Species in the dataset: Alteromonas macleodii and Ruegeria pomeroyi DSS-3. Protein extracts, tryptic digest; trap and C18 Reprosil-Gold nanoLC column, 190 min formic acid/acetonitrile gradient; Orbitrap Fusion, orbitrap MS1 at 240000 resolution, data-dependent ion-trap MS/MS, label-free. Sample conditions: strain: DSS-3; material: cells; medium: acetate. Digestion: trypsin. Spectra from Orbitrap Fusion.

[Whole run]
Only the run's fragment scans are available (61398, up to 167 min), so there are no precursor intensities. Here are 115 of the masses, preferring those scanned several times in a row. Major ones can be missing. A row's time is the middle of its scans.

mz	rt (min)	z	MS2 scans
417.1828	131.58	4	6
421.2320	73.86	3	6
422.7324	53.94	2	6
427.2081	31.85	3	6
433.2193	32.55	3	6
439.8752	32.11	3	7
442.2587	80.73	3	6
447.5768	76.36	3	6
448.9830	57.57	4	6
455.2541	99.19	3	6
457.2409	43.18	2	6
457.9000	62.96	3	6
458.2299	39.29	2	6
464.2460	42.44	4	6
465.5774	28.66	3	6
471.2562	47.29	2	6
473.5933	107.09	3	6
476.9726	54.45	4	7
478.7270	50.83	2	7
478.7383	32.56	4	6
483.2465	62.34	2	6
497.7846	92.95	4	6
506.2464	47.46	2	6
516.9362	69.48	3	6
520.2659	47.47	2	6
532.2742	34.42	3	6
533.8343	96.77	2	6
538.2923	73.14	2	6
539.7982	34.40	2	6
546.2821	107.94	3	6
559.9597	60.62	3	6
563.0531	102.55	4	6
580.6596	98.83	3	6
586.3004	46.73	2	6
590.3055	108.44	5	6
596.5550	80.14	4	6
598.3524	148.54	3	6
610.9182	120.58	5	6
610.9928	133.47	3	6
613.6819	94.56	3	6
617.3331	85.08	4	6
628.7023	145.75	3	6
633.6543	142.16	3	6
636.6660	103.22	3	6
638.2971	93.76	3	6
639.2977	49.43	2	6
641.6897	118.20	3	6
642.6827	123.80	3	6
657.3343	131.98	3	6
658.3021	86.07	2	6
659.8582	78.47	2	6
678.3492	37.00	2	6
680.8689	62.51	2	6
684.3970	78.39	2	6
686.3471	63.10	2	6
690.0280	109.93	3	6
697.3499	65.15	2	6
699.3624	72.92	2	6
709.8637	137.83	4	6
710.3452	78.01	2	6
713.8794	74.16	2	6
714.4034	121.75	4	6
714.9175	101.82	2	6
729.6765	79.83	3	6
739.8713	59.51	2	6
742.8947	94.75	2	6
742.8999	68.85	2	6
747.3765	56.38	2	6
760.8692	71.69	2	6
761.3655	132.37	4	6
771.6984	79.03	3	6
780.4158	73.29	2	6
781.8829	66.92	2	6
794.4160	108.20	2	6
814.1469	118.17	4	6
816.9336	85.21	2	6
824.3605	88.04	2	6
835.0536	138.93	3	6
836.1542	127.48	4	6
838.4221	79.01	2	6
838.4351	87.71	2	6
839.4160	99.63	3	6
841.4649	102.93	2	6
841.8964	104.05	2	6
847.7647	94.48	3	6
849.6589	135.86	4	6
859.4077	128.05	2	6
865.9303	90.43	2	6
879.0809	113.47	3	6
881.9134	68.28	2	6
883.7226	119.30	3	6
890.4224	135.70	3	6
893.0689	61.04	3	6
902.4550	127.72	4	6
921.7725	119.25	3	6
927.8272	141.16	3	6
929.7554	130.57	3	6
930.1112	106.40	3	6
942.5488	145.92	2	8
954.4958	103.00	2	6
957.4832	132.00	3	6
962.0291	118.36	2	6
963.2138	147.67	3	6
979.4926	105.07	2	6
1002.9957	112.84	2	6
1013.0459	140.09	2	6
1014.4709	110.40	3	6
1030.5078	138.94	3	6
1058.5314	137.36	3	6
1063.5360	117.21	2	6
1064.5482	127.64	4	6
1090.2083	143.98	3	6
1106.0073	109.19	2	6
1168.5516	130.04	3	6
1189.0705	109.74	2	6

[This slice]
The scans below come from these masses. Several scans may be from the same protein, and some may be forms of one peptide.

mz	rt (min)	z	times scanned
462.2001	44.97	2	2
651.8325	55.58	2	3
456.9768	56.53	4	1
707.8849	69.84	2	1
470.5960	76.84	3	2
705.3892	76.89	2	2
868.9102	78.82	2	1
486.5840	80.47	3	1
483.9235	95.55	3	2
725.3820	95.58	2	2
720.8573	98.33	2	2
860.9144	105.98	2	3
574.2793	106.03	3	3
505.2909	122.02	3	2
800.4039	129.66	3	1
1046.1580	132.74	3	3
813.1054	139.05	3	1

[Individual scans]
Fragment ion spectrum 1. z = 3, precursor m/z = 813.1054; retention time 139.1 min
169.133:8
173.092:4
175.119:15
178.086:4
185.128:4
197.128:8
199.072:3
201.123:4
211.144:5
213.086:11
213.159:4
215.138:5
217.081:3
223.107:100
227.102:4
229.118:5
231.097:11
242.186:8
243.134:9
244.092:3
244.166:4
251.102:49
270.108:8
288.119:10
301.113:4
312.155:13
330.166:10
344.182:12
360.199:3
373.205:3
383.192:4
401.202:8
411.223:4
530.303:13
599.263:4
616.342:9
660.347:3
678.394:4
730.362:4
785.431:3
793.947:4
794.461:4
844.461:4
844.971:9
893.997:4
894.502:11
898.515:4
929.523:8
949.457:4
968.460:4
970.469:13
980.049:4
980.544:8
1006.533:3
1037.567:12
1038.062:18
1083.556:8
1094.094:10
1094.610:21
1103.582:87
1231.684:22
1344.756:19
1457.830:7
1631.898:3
Interpretation: SYIDTAVTEILKPSFLEGLGAGR
Conf.: 99%
Identified fragments:
223.107,a(2)
1103.582,y(11)
251.102,b(2)
1231.684,y(12)
1344.756,y(13)
1038.062,y(20)(2+) iso1
175.119,y(1)
312.155,internal IDT-H2O
530.303,y(6)
1037.567,y(20)(2+)
344.182,internal TEI
213.086,internal TE-H2O
231.097,internal TE
288.119,internal DTA
1094.094,y(21)(2+)
330.166,internal IDT
616.342,y(12)(2+)
243.134,internal EI
401.202,internal IDTA
270.108,internal DTA-H2O
929.523,y(18)(2+)
242.186,internal LK
1457.830,y(14)
215.138,internal EI-CO
229.118,internal ID
201.123,internal VT
173.092,internal TA
844.461,y(16)(2+)
893.997,y(17)(2+)
793.947,y(15)(2+)
980.049,y(19)(2+)
1006.533,y(10)
785.431,y(15)-NH3(2+)
199.072,internal DT-H2O
360.199,y(4)
217.081,internal DT
373.205,internal TAVT

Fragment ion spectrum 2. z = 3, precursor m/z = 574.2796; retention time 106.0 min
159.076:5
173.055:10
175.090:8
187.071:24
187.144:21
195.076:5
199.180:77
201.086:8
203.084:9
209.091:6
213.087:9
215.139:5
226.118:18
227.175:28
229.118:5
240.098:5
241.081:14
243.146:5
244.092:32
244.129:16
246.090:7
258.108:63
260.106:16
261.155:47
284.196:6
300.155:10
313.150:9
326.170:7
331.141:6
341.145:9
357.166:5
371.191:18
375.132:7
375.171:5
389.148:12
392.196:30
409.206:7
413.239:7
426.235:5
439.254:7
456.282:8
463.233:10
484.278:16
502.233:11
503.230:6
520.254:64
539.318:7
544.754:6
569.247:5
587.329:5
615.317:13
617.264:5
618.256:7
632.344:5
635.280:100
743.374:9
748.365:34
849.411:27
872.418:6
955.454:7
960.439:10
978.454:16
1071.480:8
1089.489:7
Interpretation: LLGEAMQETIDGAMNK
Conf.: 99%
Identified fragments:
635.280,y(6)
199.180,a(2)
520.254,y(5)
258.108,internal QE
261.155,y(2)
748.365,y(7)
244.092,internal DGA
392.196,y(3)
227.175,b(2)
849.411,y(8)
187.071,internal GE
187.144,internal TI-CO
371.191,internal LGEA
484.278,b(5)
260.106,internal MQ
244.129,y(2)-NH3
978.454,y(9)
615.317,b(6)
389.148,internal MQE
463.233,y(4)
960.439,y(9)-H2O
173.055,internal DG
300.155,internal LGE
743.374,b(7)
203.084,internal AM
456.282,a(5)
175.090,internal AM-CO
201.086,internal EA
618.256,y(6)-NH3
246.090,internal MN
1089.489,y(10)-NH3
955.454,b(9)-H2O
375.132,internal DGAM
413.239,b(4)
872.418,b(8)
284.196,b(3)
331.141,internal AMQ
503.230,y(5)-NH3
544.754,y(10)-H2O(2+)
240.098,internal QE-H2O
375.171,y(3)-NH3
617.264,y(6)-H2O
243.146,y(2)-H2O
215.139,internal TI
159.076,internal GE-CO
229.118,internal ID

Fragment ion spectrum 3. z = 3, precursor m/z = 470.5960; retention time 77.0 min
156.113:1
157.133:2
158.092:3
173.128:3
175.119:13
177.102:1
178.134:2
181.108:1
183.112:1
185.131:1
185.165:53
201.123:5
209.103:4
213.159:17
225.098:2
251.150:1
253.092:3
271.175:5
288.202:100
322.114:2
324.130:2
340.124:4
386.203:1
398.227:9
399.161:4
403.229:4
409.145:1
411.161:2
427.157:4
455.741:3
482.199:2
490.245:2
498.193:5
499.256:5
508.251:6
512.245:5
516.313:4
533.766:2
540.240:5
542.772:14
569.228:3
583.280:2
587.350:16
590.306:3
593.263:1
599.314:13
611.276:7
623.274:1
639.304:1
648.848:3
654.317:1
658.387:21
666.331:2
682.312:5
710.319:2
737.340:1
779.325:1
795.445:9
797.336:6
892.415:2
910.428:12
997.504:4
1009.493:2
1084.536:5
Interpretation: IVLSSDHAAIDLR
Conf.: 99%
Identified fragments:
288.202,y(2)
185.165,a(2)
658.387,y(6)
213.159,b(2)
587.350,y(5)
542.772,y(10)(2+)
175.119,y(1)
599.314,y(11)(2+)
398.227,y(7)(2+)
795.445,y(7)
1084.536,y(10)
201.123,internal LS
499.256,y(9)(2+)
271.175,y(2)-NH3
427.157,internal SSDH
997.504,y(9)
403.229,y(3)
209.103,internal HA
516.313,y(4)
340.124,internal SDH
173.128,internal LS-CO
253.092,internal DH
158.092,y(1)-NH3
590.306,y(11)-H2O(2+)
455.741,y(8)(2+)
648.848,y(12)(2+)
533.766,y(10)-H2O(2+)
411.161,internal SDHA
322.114,internal SDH-H2O
225.098,internal DH-CO
324.130,internal DHA
490.245,y(9)-H2O(2+)
183.112,internal LS-H2O
181.108,internal HA-CO
386.203,y(3)-NH3

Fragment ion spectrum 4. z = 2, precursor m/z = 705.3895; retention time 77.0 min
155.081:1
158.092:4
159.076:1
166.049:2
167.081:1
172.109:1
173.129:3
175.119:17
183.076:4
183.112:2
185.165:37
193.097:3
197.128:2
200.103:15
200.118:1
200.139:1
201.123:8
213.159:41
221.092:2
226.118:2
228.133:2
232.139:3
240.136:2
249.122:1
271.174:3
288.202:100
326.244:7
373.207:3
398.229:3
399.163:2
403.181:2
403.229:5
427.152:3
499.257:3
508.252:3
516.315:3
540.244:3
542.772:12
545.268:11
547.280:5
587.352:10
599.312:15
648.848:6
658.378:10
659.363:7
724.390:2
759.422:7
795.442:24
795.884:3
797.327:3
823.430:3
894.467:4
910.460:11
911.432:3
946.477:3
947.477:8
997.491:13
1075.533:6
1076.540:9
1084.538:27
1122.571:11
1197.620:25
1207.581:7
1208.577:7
The same neutral mass as scan 3, at another charge and at about the same time. Shared peaks include scan 3's y(5), y(7), y(7)(2+), y(9)(2+), y(10), y(10)(2+), y(11)(2+) and y(12)(2+).
Interpretation: IVLSSDHAAIDLR
Conf.: 99%
Identified fragments:
288.202,y(2)
213.159,b(2)
185.165,a(2)
1084.538,y(10)
1197.620,y(11)
795.442,y(7)
175.119,y(1)
599.312,y(11)(2+)
542.772,y(10)(2+)
1122.571,b(11)
587.352,y(5)
201.123,internal LS
326.244,b(3)
648.848,y(12)(2+)
403.229,y(3)
158.092,y(1)-NH3
894.467,b(9)
516.315,y(4)
823.430,b(8)
499.257,y(9)(2+)
271.174,y(2)-NH3
173.129,internal LS-CO
398.229,y(7)(2+)
403.181,internal LSSD
183.112,internal LS-H2O

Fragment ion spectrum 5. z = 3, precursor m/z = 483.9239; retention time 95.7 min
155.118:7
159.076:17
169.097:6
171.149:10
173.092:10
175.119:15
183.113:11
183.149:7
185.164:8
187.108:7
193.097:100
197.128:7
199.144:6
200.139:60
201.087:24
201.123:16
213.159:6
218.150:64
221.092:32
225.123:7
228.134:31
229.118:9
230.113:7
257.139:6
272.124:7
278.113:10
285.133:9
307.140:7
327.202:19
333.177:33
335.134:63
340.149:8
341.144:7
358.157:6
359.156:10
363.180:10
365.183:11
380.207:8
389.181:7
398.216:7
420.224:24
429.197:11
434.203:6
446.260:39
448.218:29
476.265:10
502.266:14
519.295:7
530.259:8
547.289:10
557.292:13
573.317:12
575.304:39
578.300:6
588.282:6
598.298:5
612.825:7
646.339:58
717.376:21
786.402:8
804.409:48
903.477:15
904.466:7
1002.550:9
Interpretation: GYNIVVSAAELDAK
Conf.: 99%
Identified fragments:
193.097,a(2)
218.150,y(2)
335.134,b(3)
200.139,y(2)-H2O
646.339,y(6)
804.409,y(8)
575.304,y(5)
446.260,y(4)
333.177,y(3)
221.092,b(2)
228.134,internal NI
448.218,b(4)
201.087,internal AE
420.224,a(4)
717.376,y(7)
327.202,internal NIV
159.076,internal SA
201.123,y(2)-NH3
903.477,y(9)
557.292,y(5)-H2O
429.197,internal AELD
171.149,internal VV-CO
547.289,b(5)
359.156,internal SAAE
278.113,internal YN
173.092,internal AE-CO
229.118,internal LD
1002.550,y(10)
340.149,internal ELD-H2O
530.259,b(5)-NH3
185.164,internal IV-CO
272.124,internal AAE
519.295,a(5)
307.140,a(3)
230.113,internal SAA
187.108,internal VS
213.159,internal IV
199.144,internal VV
358.157,internal ELD
169.097,internal VS-H2O

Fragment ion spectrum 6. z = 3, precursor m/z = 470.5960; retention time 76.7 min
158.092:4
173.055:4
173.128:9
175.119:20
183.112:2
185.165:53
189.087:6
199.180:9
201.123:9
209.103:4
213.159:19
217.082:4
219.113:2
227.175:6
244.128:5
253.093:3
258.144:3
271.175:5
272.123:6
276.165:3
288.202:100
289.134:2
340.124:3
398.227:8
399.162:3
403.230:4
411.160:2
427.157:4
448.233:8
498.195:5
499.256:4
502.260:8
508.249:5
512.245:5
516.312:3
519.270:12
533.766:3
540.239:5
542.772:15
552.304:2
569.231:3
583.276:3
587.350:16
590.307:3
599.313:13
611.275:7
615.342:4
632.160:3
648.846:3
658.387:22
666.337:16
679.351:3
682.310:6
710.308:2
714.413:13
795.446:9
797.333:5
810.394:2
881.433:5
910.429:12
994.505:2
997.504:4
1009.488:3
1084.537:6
The same precursor as scan 3 and at about the same time. Recurring here: scan 3's y(7), y(7)(2+), y(9), y(9)(2+), y(10), y(10)(2+), y(11)(2+) and y(12)(2+).
Interpretation: IVLSSDHAAIDLR
Conf.: 99%
Identified fragments:
288.202,y(2)
185.165,a(2)
658.387,y(6)
175.119,y(1)
213.159,b(2)
587.350,y(5)
542.772,y(10)(2+)
599.313,y(11)(2+)
173.128,internal LS-CO
795.446,y(7)
201.123,internal LS
398.227,y(7)(2+)
1084.537,y(10)
271.175,y(2)-NH3
158.092,y(1)-NH3
403.230,y(3)
499.256,y(9)(2+)
209.103,internal HA
997.504,y(9)
427.157,internal SSDH
516.312,y(4)
590.307,y(11)-H2O(2+)
340.124,internal SDH
253.093,internal DH
648.846,y(12)(2+)
533.766,y(10)-H2O(2+)
411.160,internal SDHA
183.112,internal LS-H2O
Likely also present: DGVFAAAMR/2 at m/z 469.23, with b(2) 173.055, b(3) 272.123, y(4) 448.233, y(5) 519.270, y(6) 666.337

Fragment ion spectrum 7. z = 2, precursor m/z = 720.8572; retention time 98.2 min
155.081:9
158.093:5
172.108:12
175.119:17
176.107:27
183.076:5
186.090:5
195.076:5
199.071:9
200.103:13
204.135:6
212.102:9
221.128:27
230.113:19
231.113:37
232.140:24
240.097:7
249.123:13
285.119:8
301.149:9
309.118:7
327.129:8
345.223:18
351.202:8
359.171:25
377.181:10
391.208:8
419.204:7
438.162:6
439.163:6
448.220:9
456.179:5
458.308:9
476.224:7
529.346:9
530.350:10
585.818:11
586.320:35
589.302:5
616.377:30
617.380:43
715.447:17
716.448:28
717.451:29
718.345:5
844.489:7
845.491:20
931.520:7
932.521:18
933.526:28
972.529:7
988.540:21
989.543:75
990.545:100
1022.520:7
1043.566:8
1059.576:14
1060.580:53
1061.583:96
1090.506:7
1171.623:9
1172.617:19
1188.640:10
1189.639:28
Interpretation: (pyro)-QLGHGLEISGDFGK
Conf.: 90%
Identified fragments:
448.220,y(4)-H2O
351.202,y(3)
391.208,a(4)
419.204,b(4)
476.224,b(5)
1022.520,y(10)
1090.506,b(11)
204.135,y(2)
718.345,b(7)
589.302,b(6)

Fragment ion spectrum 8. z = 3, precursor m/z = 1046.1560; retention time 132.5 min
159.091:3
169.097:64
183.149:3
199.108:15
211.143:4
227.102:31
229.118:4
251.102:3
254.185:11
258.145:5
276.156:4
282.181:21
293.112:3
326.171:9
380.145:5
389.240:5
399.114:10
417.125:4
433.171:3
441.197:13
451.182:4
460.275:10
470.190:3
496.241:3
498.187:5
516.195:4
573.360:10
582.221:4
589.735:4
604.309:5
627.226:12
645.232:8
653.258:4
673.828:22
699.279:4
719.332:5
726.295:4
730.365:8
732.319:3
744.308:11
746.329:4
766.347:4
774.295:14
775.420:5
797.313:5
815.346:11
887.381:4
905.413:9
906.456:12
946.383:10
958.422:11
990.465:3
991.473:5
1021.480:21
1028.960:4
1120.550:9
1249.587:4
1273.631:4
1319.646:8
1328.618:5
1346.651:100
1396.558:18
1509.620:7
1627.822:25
Interpretation: EGDDVEVAMSYEALPAIPEVDMSDIALEK
Conf.: 99%
Identified fragments:
1346.651,y(12)
169.097,internal PA
227.102,internal PE
1627.822,y(15)
673.828,y(12)(2+)
1021.480,y(9)
282.181,internal ALP
1396.558,b(13)
199.108,internal PE-CO
441.197,internal PEVD
906.456,y(8)
627.226,b(6)-H2O
815.346,b(8)
744.308,b(7)
399.114,b(4)-H2O
946.383,b(9)
460.275,y(4)
573.360,y(5)
326.171,internal PEV
1120.550,y(10)
730.365,y(13)(2+)
645.232,b(6)
1509.620,b(14)
258.145,y(2)-H2O
380.145,internal SYE
498.187,b(5)-H2O
775.420,y(7)
1328.618,y(12)-H2O
389.240,y(3)
211.143,internal LP
229.118,internal VE
726.295,b(7)-H2O
276.156,y(2)
417.125,b(4)
516.195,b(5)
1249.587,y(11)
451.182,internal SYEA
293.112,internal YE
433.171,internal VDMS
251.102,internal SY
183.149,internal LP-CO

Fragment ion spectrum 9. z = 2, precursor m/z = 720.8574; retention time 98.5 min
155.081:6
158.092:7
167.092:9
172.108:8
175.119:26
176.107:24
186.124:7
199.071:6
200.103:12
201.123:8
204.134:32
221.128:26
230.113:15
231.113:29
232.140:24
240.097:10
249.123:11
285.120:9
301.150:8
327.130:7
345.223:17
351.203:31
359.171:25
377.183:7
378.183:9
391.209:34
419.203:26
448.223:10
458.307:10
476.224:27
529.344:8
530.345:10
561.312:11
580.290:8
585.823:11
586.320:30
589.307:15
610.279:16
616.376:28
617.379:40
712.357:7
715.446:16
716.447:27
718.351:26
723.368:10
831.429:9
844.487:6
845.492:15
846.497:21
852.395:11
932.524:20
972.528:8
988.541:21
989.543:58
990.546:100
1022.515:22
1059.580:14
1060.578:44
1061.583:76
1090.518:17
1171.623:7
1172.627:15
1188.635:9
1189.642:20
Same precursor as scan 7 and at about the same time. The peaks in common include scan 7's b(4), b(5), b(6), b(7), b(11), y(2), y(3) and y(10).
Interpretation: (pyro)-QLGHGLEISGDFGK
Conf.: 99%
Identified fragments:
391.209,a(4)
204.134,y(2)
351.203,y(3)
476.224,b(5)
419.203,b(4)
718.351,b(7)
1022.515,y(10)
1090.518,b(11)
610.279,y(6)
589.307,b(6)
561.312,a(6)
448.223,y(4)-H2O
723.368,y(7)
831.429,b(8)
580.290,y(11)(2+)
186.124,y(2)-H2O

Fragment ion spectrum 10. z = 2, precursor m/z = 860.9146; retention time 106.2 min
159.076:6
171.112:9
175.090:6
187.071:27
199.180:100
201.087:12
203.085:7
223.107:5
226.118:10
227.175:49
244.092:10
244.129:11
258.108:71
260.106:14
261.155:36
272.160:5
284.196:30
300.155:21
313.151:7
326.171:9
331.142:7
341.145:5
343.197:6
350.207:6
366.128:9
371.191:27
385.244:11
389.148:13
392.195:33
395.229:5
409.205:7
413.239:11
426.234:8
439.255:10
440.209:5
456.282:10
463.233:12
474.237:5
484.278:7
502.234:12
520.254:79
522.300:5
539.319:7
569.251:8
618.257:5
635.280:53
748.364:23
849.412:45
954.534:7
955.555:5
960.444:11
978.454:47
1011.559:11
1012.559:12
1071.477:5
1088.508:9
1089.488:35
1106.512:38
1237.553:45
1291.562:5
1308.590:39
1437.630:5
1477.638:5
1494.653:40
The same neutral mass as scan 2, at another charge and at about the same time. The peaks in common include scan 2's y(2), y(3), y(4), y(5), y(6), y(7), y(8) and y(9).
Interpretation: LLGEAMQETIDGAMNK
Conf.: 99%
Identified fragments:
199.180,a(2)
520.254,y(5)
258.108,internal QE
635.280,y(6)
227.175,b(2)
978.454,y(9)
849.412,y(8)
1237.553,y(11)
1494.653,y(14)
1308.590,y(12)
1106.512,y(10)
261.155,y(2)
1089.488,y(10)-NH3
392.195,y(3)
284.196,b(3)
371.191,internal LGEA
187.071,internal GE
748.364,y(7)
300.155,internal LGE
260.106,internal MQ
389.148,internal MQE
201.087,internal EA
463.233,y(4)
413.239,b(4)
385.244,a(4)
244.129,y(2)-NH3
960.444,y(9)-H2O
456.282,a(5)
244.092,internal DGA
171.112,internal LG
1088.508,y(10)-H2O
203.085,internal AM
331.142,internal AMQ
484.278,b(5)
175.090,internal AM-CO
159.076,internal GE-CO
618.257,y(6)-NH3
395.229,b(4)-H2O
1291.562,y(12)-NH3
1437.630,y(13)
1477.638,y(14)-NH3

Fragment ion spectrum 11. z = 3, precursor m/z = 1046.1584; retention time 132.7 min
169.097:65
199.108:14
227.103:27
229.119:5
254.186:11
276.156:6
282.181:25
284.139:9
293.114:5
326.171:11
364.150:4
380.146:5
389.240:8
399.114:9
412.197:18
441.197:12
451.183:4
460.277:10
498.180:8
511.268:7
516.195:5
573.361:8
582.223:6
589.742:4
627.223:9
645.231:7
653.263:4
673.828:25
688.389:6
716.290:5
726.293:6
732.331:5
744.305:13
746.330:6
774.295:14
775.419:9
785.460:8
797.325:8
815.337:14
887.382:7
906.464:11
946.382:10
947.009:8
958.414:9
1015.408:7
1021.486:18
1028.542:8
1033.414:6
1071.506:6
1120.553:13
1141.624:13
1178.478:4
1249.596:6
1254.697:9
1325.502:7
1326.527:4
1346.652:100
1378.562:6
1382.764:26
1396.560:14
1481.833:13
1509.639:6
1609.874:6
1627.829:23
Same precursor as scan 8 and at about the same time. Recurring here: that scan's y(7), y(8), y(9), y(10), y(11), y(12), y(12)(2+) and y(15).
Interpretation: EGDDVEVAMSYEALPAIPEVDMSDIALEK
Conf.: 99%
Identified fragments:
1346.652,y(12)
169.097,internal PA
227.103,internal PE
673.828,y(12)(2+)
282.181,internal ALP
1627.829,y(15)
1021.486,y(9)
815.337,b(8)
1396.560,b(13)
199.108,internal PE-CO
1120.553,y(10)
744.305,b(7)
441.197,internal PEVD
906.464,y(8)
326.171,internal PEV
946.382,b(9)
460.277,y(4)
399.114,b(4)-H2O
627.223,b(6)-H2O
775.419,y(7)
797.325,b(8)-H2O
573.361,y(5)
498.180,b(5)-H2O
389.240,y(3)
1015.408,b(10)-H2O
645.231,b(6)
726.293,b(7)-H2O
1249.596,y(11)
276.156,y(2)
1509.639,b(14)
1033.414,b(10)
688.389,y(6)
1378.562,b(13)-H2O
516.195,b(5)
229.119,internal VE
293.114,internal YE
380.146,internal SYE
364.150,internal YEA
451.183,internal SYEA
1178.478,b(11)-H2O

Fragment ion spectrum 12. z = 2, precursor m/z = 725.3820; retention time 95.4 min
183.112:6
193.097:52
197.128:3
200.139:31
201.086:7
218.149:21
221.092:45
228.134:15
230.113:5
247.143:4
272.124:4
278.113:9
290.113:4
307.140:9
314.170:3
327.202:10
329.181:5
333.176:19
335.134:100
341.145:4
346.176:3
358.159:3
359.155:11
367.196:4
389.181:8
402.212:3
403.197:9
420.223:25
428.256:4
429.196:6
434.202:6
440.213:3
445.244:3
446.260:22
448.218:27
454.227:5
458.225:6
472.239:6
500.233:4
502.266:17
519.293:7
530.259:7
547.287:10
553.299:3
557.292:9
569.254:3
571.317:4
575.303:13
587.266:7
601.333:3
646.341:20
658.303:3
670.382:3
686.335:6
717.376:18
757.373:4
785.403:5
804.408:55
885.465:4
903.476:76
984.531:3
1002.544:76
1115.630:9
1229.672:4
Same neutral mass as scan 5, at another charge and at about the same time. Recurring here: that scan's y(3), y(4), y(5), y(6), y(7), y(8), y(9) and y(10).
Interpretation: GYNIVVSAAELDAK
Conf.: 99%
Identified fragments:
335.134,b(3)
903.476,y(9)
1002.544,y(10)
804.408,y(8)
193.097,a(2)
221.092,b(2)
200.139,y(2)-H2O
448.218,b(4)
420.223,a(4)
446.260,y(4)
218.149,y(2)
646.341,y(6)
333.176,y(3)
717.376,y(7)
228.134,internal NI
575.303,y(5)
359.155,internal SAAE
327.202,internal NIV
547.287,b(5)
1115.630,y(11)
307.140,a(3)
278.113,internal YN
557.292,y(5)-H2O
530.259,b(5)-NH3
519.293,a(5)
201.086,internal AE
429.196,internal AELD
329.181,internal VSAA
230.113,internal SAA
1229.672,y(12)
272.124,internal AAE
885.465,y(9)-H2O
358.159,internal ELD
984.531,y(10)-H2O
314.170,internal AEL

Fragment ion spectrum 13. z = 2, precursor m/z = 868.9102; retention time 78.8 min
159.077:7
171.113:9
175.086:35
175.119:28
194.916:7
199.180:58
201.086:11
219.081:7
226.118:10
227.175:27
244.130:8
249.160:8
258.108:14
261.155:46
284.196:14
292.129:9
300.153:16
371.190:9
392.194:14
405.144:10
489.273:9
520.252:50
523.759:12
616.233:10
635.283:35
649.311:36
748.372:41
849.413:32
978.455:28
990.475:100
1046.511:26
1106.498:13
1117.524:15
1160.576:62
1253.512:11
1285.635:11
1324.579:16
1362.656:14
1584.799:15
Against scan 2, the neutral mass is about 15.99 Da heavier. Recurring here: scan 2's b(3), y(2), y(3), y(5), y(6), y(7), y(8) and y(9).
Interpretation: LLGEAM(ox)QETIDGAMNK
Conf.: 99%
Identified fragments:
199.180,a(2)
520.252,y(5)
261.155,y(2)
748.372,y(7)
635.283,y(6)
849.413,y(8)
978.455,y(9)
227.175,b(2)
1324.579,y(12)
300.153,internal LGE
258.108,internal QE
392.194,y(3)
284.196,b(3)
1106.498,y(10)
201.086,internal EA
405.144,internal M(ox)QE
171.113,internal LG
371.190,internal LGEA
244.130,y(2)-NH3
219.081,internal AM(ox)

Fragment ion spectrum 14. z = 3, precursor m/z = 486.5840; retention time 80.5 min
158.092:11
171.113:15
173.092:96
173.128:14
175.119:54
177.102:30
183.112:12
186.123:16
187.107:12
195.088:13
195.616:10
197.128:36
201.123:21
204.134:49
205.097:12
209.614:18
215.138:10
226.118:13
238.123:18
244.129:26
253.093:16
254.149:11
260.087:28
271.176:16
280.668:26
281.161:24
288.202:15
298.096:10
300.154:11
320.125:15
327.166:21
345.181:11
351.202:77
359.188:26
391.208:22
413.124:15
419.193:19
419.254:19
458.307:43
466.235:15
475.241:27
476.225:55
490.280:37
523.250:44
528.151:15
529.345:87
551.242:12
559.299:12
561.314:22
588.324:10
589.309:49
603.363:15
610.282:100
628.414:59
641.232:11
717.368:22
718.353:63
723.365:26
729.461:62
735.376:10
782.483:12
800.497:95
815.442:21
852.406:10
Compared with scan 9, the neutral mass is about 17.03 Da heavier. The peaks in common include scan 9's y(2), y(3), y(6) and y(7). Shifted by that mass: that scan's b(7) to 735.376.
Interpretation: QLGHGLEISGDFGK
Conf.: 99%
Identified fragments:
610.282,y(6)
351.202,y(3)
718.353,b(7)-NH3
476.225,b(5)-NH3
589.309,b(6)-NH3
204.134,y(2)
523.250,y(5)
260.087,internal SGD
475.241,b(5)-H2O
723.365,y(7)
359.188,b(7)-H2O(2+)
281.161,b(3)-H2O
717.368,b(7)-H2O
209.614,b(4)-H2O(2+)
238.123,b(5)-H2O(2+)
186.123,y(2)-H2O
271.176,a(3)
320.125,internal GDF
187.107,y(2)-NH3
300.154,internal GLE
735.376,b(7)
852.406,y(8)
588.324,b(6)-H2O
Likely also present: TAATVAGLLR/2 at m/z 486.79, with b(2) 173.092, y(1) 175.119, b(3) 244.129, y(2) 288.202, y(4) 458.307, y(5) 529.345, y(6) 628.414, y(7) 729.461, y(8) 800.497

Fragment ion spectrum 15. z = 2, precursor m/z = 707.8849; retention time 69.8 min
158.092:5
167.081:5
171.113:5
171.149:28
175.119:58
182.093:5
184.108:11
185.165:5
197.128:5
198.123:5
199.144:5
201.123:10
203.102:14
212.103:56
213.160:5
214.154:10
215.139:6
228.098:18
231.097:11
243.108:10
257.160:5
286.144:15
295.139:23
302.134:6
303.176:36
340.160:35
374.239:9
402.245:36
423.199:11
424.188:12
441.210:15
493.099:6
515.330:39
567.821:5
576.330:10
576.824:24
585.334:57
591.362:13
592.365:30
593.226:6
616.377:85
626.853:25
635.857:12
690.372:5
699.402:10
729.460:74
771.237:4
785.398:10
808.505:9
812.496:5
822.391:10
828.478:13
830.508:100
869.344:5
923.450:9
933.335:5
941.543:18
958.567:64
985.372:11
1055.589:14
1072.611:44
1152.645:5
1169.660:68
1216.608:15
Interpretation: GSTPNQTLTLVQR
Conf.: 99%
Identified fragments:
830.508,y(7)
616.377,y(5)
729.460,y(6)
1169.660,y(10)
958.567,y(8)
175.119,y(1)
585.334,y(10)(2+)
212.103,internal PN
1072.611,y(9)
515.330,y(4)
303.176,y(2)
402.245,y(3)
340.160,internal PNQ
626.853,y(11)-H2O(2+)
576.824,y(10)-NH3(2+)
228.098,b(3)-H2O
941.543,y(8)-NH3
441.210,internal TPNQ
1055.589,y(9)-NH3
635.857,y(11)(2+)
184.108,internal PN-CO
243.108,internal NQ
576.330,y(10)-H2O(2+)
215.139,internal TL
197.128,internal TL-H2O
812.496,y(7)-H2O
213.160,internal LV
158.092,y(1)-NH3
1152.645,y(10)-NH3
185.165,internal LV-CO

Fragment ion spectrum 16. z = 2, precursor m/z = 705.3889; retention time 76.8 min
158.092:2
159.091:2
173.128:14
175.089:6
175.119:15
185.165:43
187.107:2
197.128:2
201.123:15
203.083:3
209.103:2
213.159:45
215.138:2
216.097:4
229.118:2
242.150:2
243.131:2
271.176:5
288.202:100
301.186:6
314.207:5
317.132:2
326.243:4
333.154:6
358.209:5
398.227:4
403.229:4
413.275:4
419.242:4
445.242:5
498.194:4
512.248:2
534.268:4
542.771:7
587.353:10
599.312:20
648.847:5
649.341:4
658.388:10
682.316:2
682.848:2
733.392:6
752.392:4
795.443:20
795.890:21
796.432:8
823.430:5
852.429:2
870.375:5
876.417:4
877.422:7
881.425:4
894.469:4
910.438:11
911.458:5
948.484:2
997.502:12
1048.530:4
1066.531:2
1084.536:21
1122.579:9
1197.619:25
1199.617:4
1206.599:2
Same precursor as scan 4 and at about the same time. Shared peaks include that scan's y(5), y(7), y(7)(2+), y(10), y(10)(2+), y(11), y(11)(2+) and y(12)(2+).
Interpretation: IVLSSDHAAIDLR
Conf.: 99%
Identified fragments:
288.202,y(2)
213.159,b(2)
185.165,a(2)
1197.619,y(11)
1084.536,y(10)
795.443,y(7)
599.312,y(11)(2+)
201.123,internal LS
175.119,y(1)
173.128,internal LS-CO
997.502,y(9)
658.388,y(6)
587.353,y(5)
1122.579,b(11)
542.771,y(10)(2+)
648.847,y(12)(2+)
271.176,y(2)-NH3
823.430,b(8)
403.229,y(3)
398.227,y(7)(2+)
752.392,b(7)
894.469,b(9)
413.275,b(4)
326.243,b(3)
209.103,internal HA
1066.531,y(10)-H2O
229.118,internal ID
158.092,y(1)-NH3
Likely also present: AMTGGLGSTWSGPGK/2 at m/z 703.84, with b(2) 203.083, y(3) 301.186, y(4) 358.209, y(5) 445.242, y(9) 876.417

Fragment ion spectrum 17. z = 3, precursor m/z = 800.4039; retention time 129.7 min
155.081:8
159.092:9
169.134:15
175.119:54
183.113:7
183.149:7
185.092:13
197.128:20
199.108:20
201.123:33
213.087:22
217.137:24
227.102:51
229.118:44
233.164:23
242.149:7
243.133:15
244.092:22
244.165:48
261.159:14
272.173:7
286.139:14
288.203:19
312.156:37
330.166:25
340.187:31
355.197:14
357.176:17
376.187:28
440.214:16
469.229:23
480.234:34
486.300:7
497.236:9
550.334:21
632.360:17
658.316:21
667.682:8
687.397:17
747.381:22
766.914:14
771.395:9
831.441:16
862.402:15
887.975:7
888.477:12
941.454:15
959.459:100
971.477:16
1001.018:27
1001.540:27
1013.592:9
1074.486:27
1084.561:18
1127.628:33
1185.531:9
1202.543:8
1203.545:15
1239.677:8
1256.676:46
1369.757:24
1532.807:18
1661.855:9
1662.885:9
Interpretation: FLDVGPVGADLLQDPDDC(cam)ALLR
Conf.: 99%
Identified fragments:
959.459,y(8)
175.119,y(1)
480.234,y(8)(2+)
376.187,b(3)
1074.486,y(9)
233.164,a(2)
747.381,y(6)
244.092,internal GAD
658.316,y(11)(2+)
288.203,y(2)
1084.561,b(11)
357.176,internal LQD
632.360,y(5)
971.477,b(10)
440.214,internal PVGAD
941.454,y(8)-H2O
862.402,y(7)
261.159,b(2)
1185.531,y(10)-NH3
1202.543,y(10)
Likely also present: IDTAPEIEYIENGGVLHYVLR/3 at m/z 801.08, with b(2) 229.118, b(3) 330.166, y(4) 550.334, y(5) 687.397, y(9) 1013.592, y(10) 1127.628, y(11) 1256.676, y(12) 1369.757, y(14) 1661.855

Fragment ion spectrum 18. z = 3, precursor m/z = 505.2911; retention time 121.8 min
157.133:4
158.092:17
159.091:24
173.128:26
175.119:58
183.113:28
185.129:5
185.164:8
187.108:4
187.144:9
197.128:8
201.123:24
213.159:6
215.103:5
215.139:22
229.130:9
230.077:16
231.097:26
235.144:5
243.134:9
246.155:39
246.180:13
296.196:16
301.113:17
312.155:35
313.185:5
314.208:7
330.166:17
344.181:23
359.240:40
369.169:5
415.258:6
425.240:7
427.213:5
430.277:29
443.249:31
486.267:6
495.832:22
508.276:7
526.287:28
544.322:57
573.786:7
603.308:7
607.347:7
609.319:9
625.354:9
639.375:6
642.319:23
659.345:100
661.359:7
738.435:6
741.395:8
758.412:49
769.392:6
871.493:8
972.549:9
Interpretation: VTEIVTLVDNAIAR
Conf.: 99%
Identified fragments:
659.345,y(6)
175.119,y(1)
544.322,y(5)
758.412,y(7)
359.240,y(3)
246.155,y(2)
312.155,b(3)-H2O
443.249,b(4)
430.277,y(4)
183.113,b(2)-H2O
173.128,a(2)
231.097,internal TE
201.123,b(2)
642.319,y(6)-NH3
344.181,internal TEI
215.139,internal TL
330.166,b(3)
301.113,internal DNA
158.092,y(1)-NH3
230.077,internal DN
296.196,internal IVT-H2O
972.549,y(9)
229.130,y(2)-NH3
625.354,b(6)-H2O
243.134,internal EI
187.144,internal TL-CO
871.493,y(8)
741.395,y(7)-NH3
185.164,internal IV-CO
197.128,internal TL-H2O
425.240,b(4)-H2O
314.208,internal IVT
213.159,internal IV
738.435,b(7)-H2O
415.258,a(4)
185.129,internal AI
215.103,internal VD
157.133,internal AI-CO
187.108,internal VD-CO

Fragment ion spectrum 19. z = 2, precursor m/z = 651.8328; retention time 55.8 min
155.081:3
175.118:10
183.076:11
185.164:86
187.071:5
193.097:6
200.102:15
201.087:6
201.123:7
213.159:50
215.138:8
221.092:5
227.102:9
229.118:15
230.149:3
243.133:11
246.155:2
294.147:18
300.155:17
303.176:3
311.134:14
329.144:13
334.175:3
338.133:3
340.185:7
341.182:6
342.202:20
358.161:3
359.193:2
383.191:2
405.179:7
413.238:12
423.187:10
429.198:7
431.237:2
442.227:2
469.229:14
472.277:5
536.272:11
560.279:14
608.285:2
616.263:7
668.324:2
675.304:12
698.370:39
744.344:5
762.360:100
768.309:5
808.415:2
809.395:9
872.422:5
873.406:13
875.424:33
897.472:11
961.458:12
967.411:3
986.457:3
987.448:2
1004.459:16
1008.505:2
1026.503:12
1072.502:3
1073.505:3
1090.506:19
Interpretation: LVEAQPEIEM(ox)K
Conf.: 99%
Identified fragments:
762.360,y(6)
185.164,a(2)
213.159,b(2)
698.370,y(6)-CH4SO
342.202,b(3)
1090.506,y(9)
294.147,y(2)
200.102,internal AQ
229.118,internal VE
311.134,internal EAQ-H2O
469.229,internal PEIE
329.144,internal EAQ
873.406,y(7)-NH3
1026.503,y(9)-CH4SO
413.238,b(4)
961.458,y(8)
243.133,internal EI
183.076,internal EA-H2O
536.272,y(4)
423.187,y(3)
227.102,internal PE
215.138,internal EI-CO
201.123,internal VE-CO
405.179,y(3)-H2O
340.185,internal PEI
616.263,internal PEIEM(ox)
201.087,internal EA
472.277,y(4)-CH4SO
872.422,y(7)-H2O
1073.505,y(9)-H2O iso1
230.149,y(2)-CH4SO
1072.502,y(9)-H2O
359.193,y(3)-CH4SO
Likely also present: ADLELSDEQQR/2 at m/z 652.31, with y(1) 175.118, b(2) 187.071, b(3) 300.155, y(2) 303.176, b(4) 429.198, y(3) 431.237, y(4) 560.279, y(5) 675.304, y(7) 875.424, y(8) 1004.459

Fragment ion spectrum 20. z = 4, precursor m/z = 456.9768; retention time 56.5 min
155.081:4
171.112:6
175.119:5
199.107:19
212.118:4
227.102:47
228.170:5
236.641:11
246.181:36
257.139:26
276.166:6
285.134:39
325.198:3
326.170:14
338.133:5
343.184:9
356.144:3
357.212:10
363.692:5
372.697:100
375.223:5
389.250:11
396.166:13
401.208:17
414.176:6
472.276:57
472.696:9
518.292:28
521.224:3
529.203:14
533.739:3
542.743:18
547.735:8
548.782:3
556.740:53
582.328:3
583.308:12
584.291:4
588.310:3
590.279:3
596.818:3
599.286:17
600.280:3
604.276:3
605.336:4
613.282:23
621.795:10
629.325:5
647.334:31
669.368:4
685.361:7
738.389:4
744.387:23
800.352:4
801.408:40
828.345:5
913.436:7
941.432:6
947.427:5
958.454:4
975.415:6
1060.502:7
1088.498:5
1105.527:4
Interpretation: HFEDSGDRPALQPEVK
Conf.: 99%
Identified fragments:
472.276,y(4)
556.740,b(10)(2+)
285.134,b(2)
246.181,y(2)
257.139,a(2)
613.282,b(11)(2+)
529.203,b(4)
326.170,internal PEV
396.166,b(3)-H2O
583.308,y(5)-NH3
236.641,y(4)(2+)
357.212,y(6)(2+)
472.696,b(8)(2+)
547.735,b(10)-H2O(2+)
414.176,b(3)
228.170,y(2)-H2O
375.223,y(3)
605.336,y(11)(2+)
521.224,b(9)(2+)
325.198,internal RPA
582.328,y(5)-H2O
604.276,b(11)-H2O(2+)
596.818,y(11)-NH3(2+)
Likely also present: LGPEEITR/2 at m/z 457.75, with b(2) 171.112, y(1) 175.119, y(2) 276.166, y(3) 389.250, y(4) 518.292, y(5) 647.334, y(6) 744.387, y(7) 801.408

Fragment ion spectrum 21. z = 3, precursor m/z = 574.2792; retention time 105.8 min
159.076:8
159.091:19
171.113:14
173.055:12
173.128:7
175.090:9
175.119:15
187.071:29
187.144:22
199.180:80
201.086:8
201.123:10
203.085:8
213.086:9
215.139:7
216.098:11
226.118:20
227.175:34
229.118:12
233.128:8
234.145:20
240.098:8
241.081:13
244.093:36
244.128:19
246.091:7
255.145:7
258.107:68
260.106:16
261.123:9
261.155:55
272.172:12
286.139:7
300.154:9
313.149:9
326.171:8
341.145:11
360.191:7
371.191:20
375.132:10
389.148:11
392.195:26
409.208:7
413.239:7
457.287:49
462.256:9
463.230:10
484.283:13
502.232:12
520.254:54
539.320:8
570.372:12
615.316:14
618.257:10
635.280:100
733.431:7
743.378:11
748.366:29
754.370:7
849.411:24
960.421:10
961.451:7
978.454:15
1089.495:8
Same neutral mass as scan 10, in a different charge state and at about the same time. Recurring here: that scan's y(2), y(3), y(4), y(5), y(6), y(7), y(8) and y(9).
Interpretation: LLGEAMQETIDGAMNK
Conf.: 99%
Identified fragments:
635.280,y(6)
199.180,a(2)
258.107,internal QE
261.155,y(2)
520.254,y(5)
244.093,internal DGA
227.175,b(2)
187.071,internal GE
748.366,y(7)
392.195,y(3)
849.411,y(8)
187.144,internal TI-CO
371.191,internal LGEA
244.128,y(2)-NH3
260.106,internal MQ
978.454,y(9)
171.113,internal LG
615.316,b(6)
173.055,internal DG
229.118,internal ID
389.148,internal MQE
743.378,b(7)
201.123,internal ID-CO
375.132,internal DGAM
618.257,y(6)-NH3
463.230,y(4)
300.154,internal LGE
175.090,internal AM-CO
203.085,internal AM
1089.495,y(10)-NH3
201.086,internal EA
159.076,internal GE-CO
240.098,internal QE-H2O
215.139,internal TI
413.239,b(4)
286.139,internal IDG
246.091,internal MN

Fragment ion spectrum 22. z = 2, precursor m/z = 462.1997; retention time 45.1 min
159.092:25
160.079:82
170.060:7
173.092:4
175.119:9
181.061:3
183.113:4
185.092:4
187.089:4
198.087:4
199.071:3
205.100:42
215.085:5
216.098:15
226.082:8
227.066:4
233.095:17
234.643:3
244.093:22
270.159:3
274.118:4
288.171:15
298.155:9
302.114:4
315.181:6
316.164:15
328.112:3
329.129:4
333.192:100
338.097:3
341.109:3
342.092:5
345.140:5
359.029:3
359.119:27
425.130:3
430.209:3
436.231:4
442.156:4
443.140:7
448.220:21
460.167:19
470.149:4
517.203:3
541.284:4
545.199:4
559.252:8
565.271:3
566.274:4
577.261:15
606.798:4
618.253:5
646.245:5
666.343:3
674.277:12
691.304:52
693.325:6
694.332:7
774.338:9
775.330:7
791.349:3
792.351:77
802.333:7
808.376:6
Interpretation: MTNEDWK
Conf.: 99%
Identified fragments:
333.192,y(2)
792.351,y(6)
691.304,y(5)
205.100,a(2)
359.119,internal NED
159.092,immonium W
244.093,internal NE
448.220,y(3)
460.167,internal TNED
233.095,b(2)
316.164,y(2)-NH3
216.098,internal TN
577.261,y(4)
674.277,y(5)-NH3
774.338,y(6)-H2O
559.252,y(4)-H2O
226.082,internal NE-H2O
775.330,y(6)-NH3
315.181,y(2)-H2O
345.140,internal TNE
215.085,b(2)-H2O
329.129,b(3)-H2O
198.087,internal TN-H2O
302.114,internal DW
274.118,internal DW-CO
545.199,internal NEDW
341.109,internal NED-H2O
430.209,y(3)-H2O

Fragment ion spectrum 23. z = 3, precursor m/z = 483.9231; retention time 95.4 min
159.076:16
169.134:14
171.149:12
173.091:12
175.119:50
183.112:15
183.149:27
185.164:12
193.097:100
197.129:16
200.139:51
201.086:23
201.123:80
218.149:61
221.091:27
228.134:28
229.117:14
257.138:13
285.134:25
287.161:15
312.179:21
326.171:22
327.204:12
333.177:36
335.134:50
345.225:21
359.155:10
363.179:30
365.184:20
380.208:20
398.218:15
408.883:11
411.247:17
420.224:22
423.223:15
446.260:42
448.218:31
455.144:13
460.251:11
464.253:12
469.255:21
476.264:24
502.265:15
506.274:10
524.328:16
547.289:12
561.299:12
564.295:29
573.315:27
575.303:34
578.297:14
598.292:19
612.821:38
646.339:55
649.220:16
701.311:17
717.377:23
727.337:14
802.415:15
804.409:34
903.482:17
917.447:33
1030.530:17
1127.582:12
The same neutral mass as scan 12, in a different charge state and at about the same time. Recurring here: that scan's y(2), y(3), y(4), y(5), y(6), y(7), y(8) and y(9).
Interpretation: GYNIVVSAAELDAK
Conf.: 99%
Identified fragments:
193.097,a(2)
201.123,y(2)-NH3
218.149,y(2)
646.339,y(6)
200.139,y(2)-H2O
335.134,b(3)
446.260,y(4)
333.177,y(3)
804.409,y(8)
575.303,y(5)
448.218,b(4)
221.091,b(2)
717.377,y(7)
420.224,a(4)
903.482,y(9)
547.289,b(5)
327.204,internal NIV
359.155,internal SAAE
Likely also present: DIPPLDYDLVHR/3 at m/z 484.92, with y(1) 175.119, b(2) 229.117, y(2) 312.179, b(3) 326.171, y(3) 411.247, b(4) 423.223, y(4) 524.328, y(6) 802.415, y(7) 917.447, y(8) 1030.530, y(9) 1127.582

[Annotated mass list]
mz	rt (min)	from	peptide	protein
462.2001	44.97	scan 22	MTNEDWK	tig
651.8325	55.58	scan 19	LVEAQPEIEM(ox)K	tig
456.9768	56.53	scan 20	HFEDSGDRPALQPEVK	tig
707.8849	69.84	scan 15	GSTPNQTLTLVQR	Uncharacterized protein (A0A850LJS5)
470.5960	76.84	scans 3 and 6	IVLSSDHAAIDLR	rpiB
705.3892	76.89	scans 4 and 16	IVLSSDHAAIDLR	rpiB
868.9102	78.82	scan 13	LLGEAM(ox)QETIDGAMNK	tig
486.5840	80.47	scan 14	QLGHGLEISGDFGK	Uncharacterized protein (A0A850LJS5)
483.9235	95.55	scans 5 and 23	GYNIVVSAAELDAK	tig
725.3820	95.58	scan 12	GYNIVVSAAELDAK	tig
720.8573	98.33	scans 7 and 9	(pyro)-QLGHGLEISGDFGK	Uncharacterized protein (A0A850LJS5)
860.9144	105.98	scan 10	LLGEAMQETIDGAMNK	tig
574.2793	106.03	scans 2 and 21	LLGEAMQETIDGAMNK	tig
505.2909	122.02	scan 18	VTEIVTLVDNAIAR	Uncharacterized protein (A0A850LJS5)
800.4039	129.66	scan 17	FLDVGPVGADLLQDPDDC(cam)ALLR	Uncharacterized protein (A0A850LJS5)
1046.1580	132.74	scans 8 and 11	EGDDVEVAMSYEALPAIPEVDMSDIALEK	tig
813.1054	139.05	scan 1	SYIDTAVTEILKPSFLEGLGAGR	Uncharacterized protein (A0A850LJS5)

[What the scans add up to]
- Scans 1, 7, 9, 14, 15, 17 and 18: 5 peptides of Uncharacterized protein (HW564_14655, A0A850LJS5). These scans cover residues 1067-1080, 1123-1145, 1168-1180, 1418-1431 and 1443-1464 of its 1475 residues.
- Scans 2, 5, 8, 10, 11, 12, 13, 19, 20, 21, 22 and 23: 6 peptides of Trigger factor (tig, Q5LR43). These scans cover residues 14-27, 32-42 and 62-129 of its 443 residues.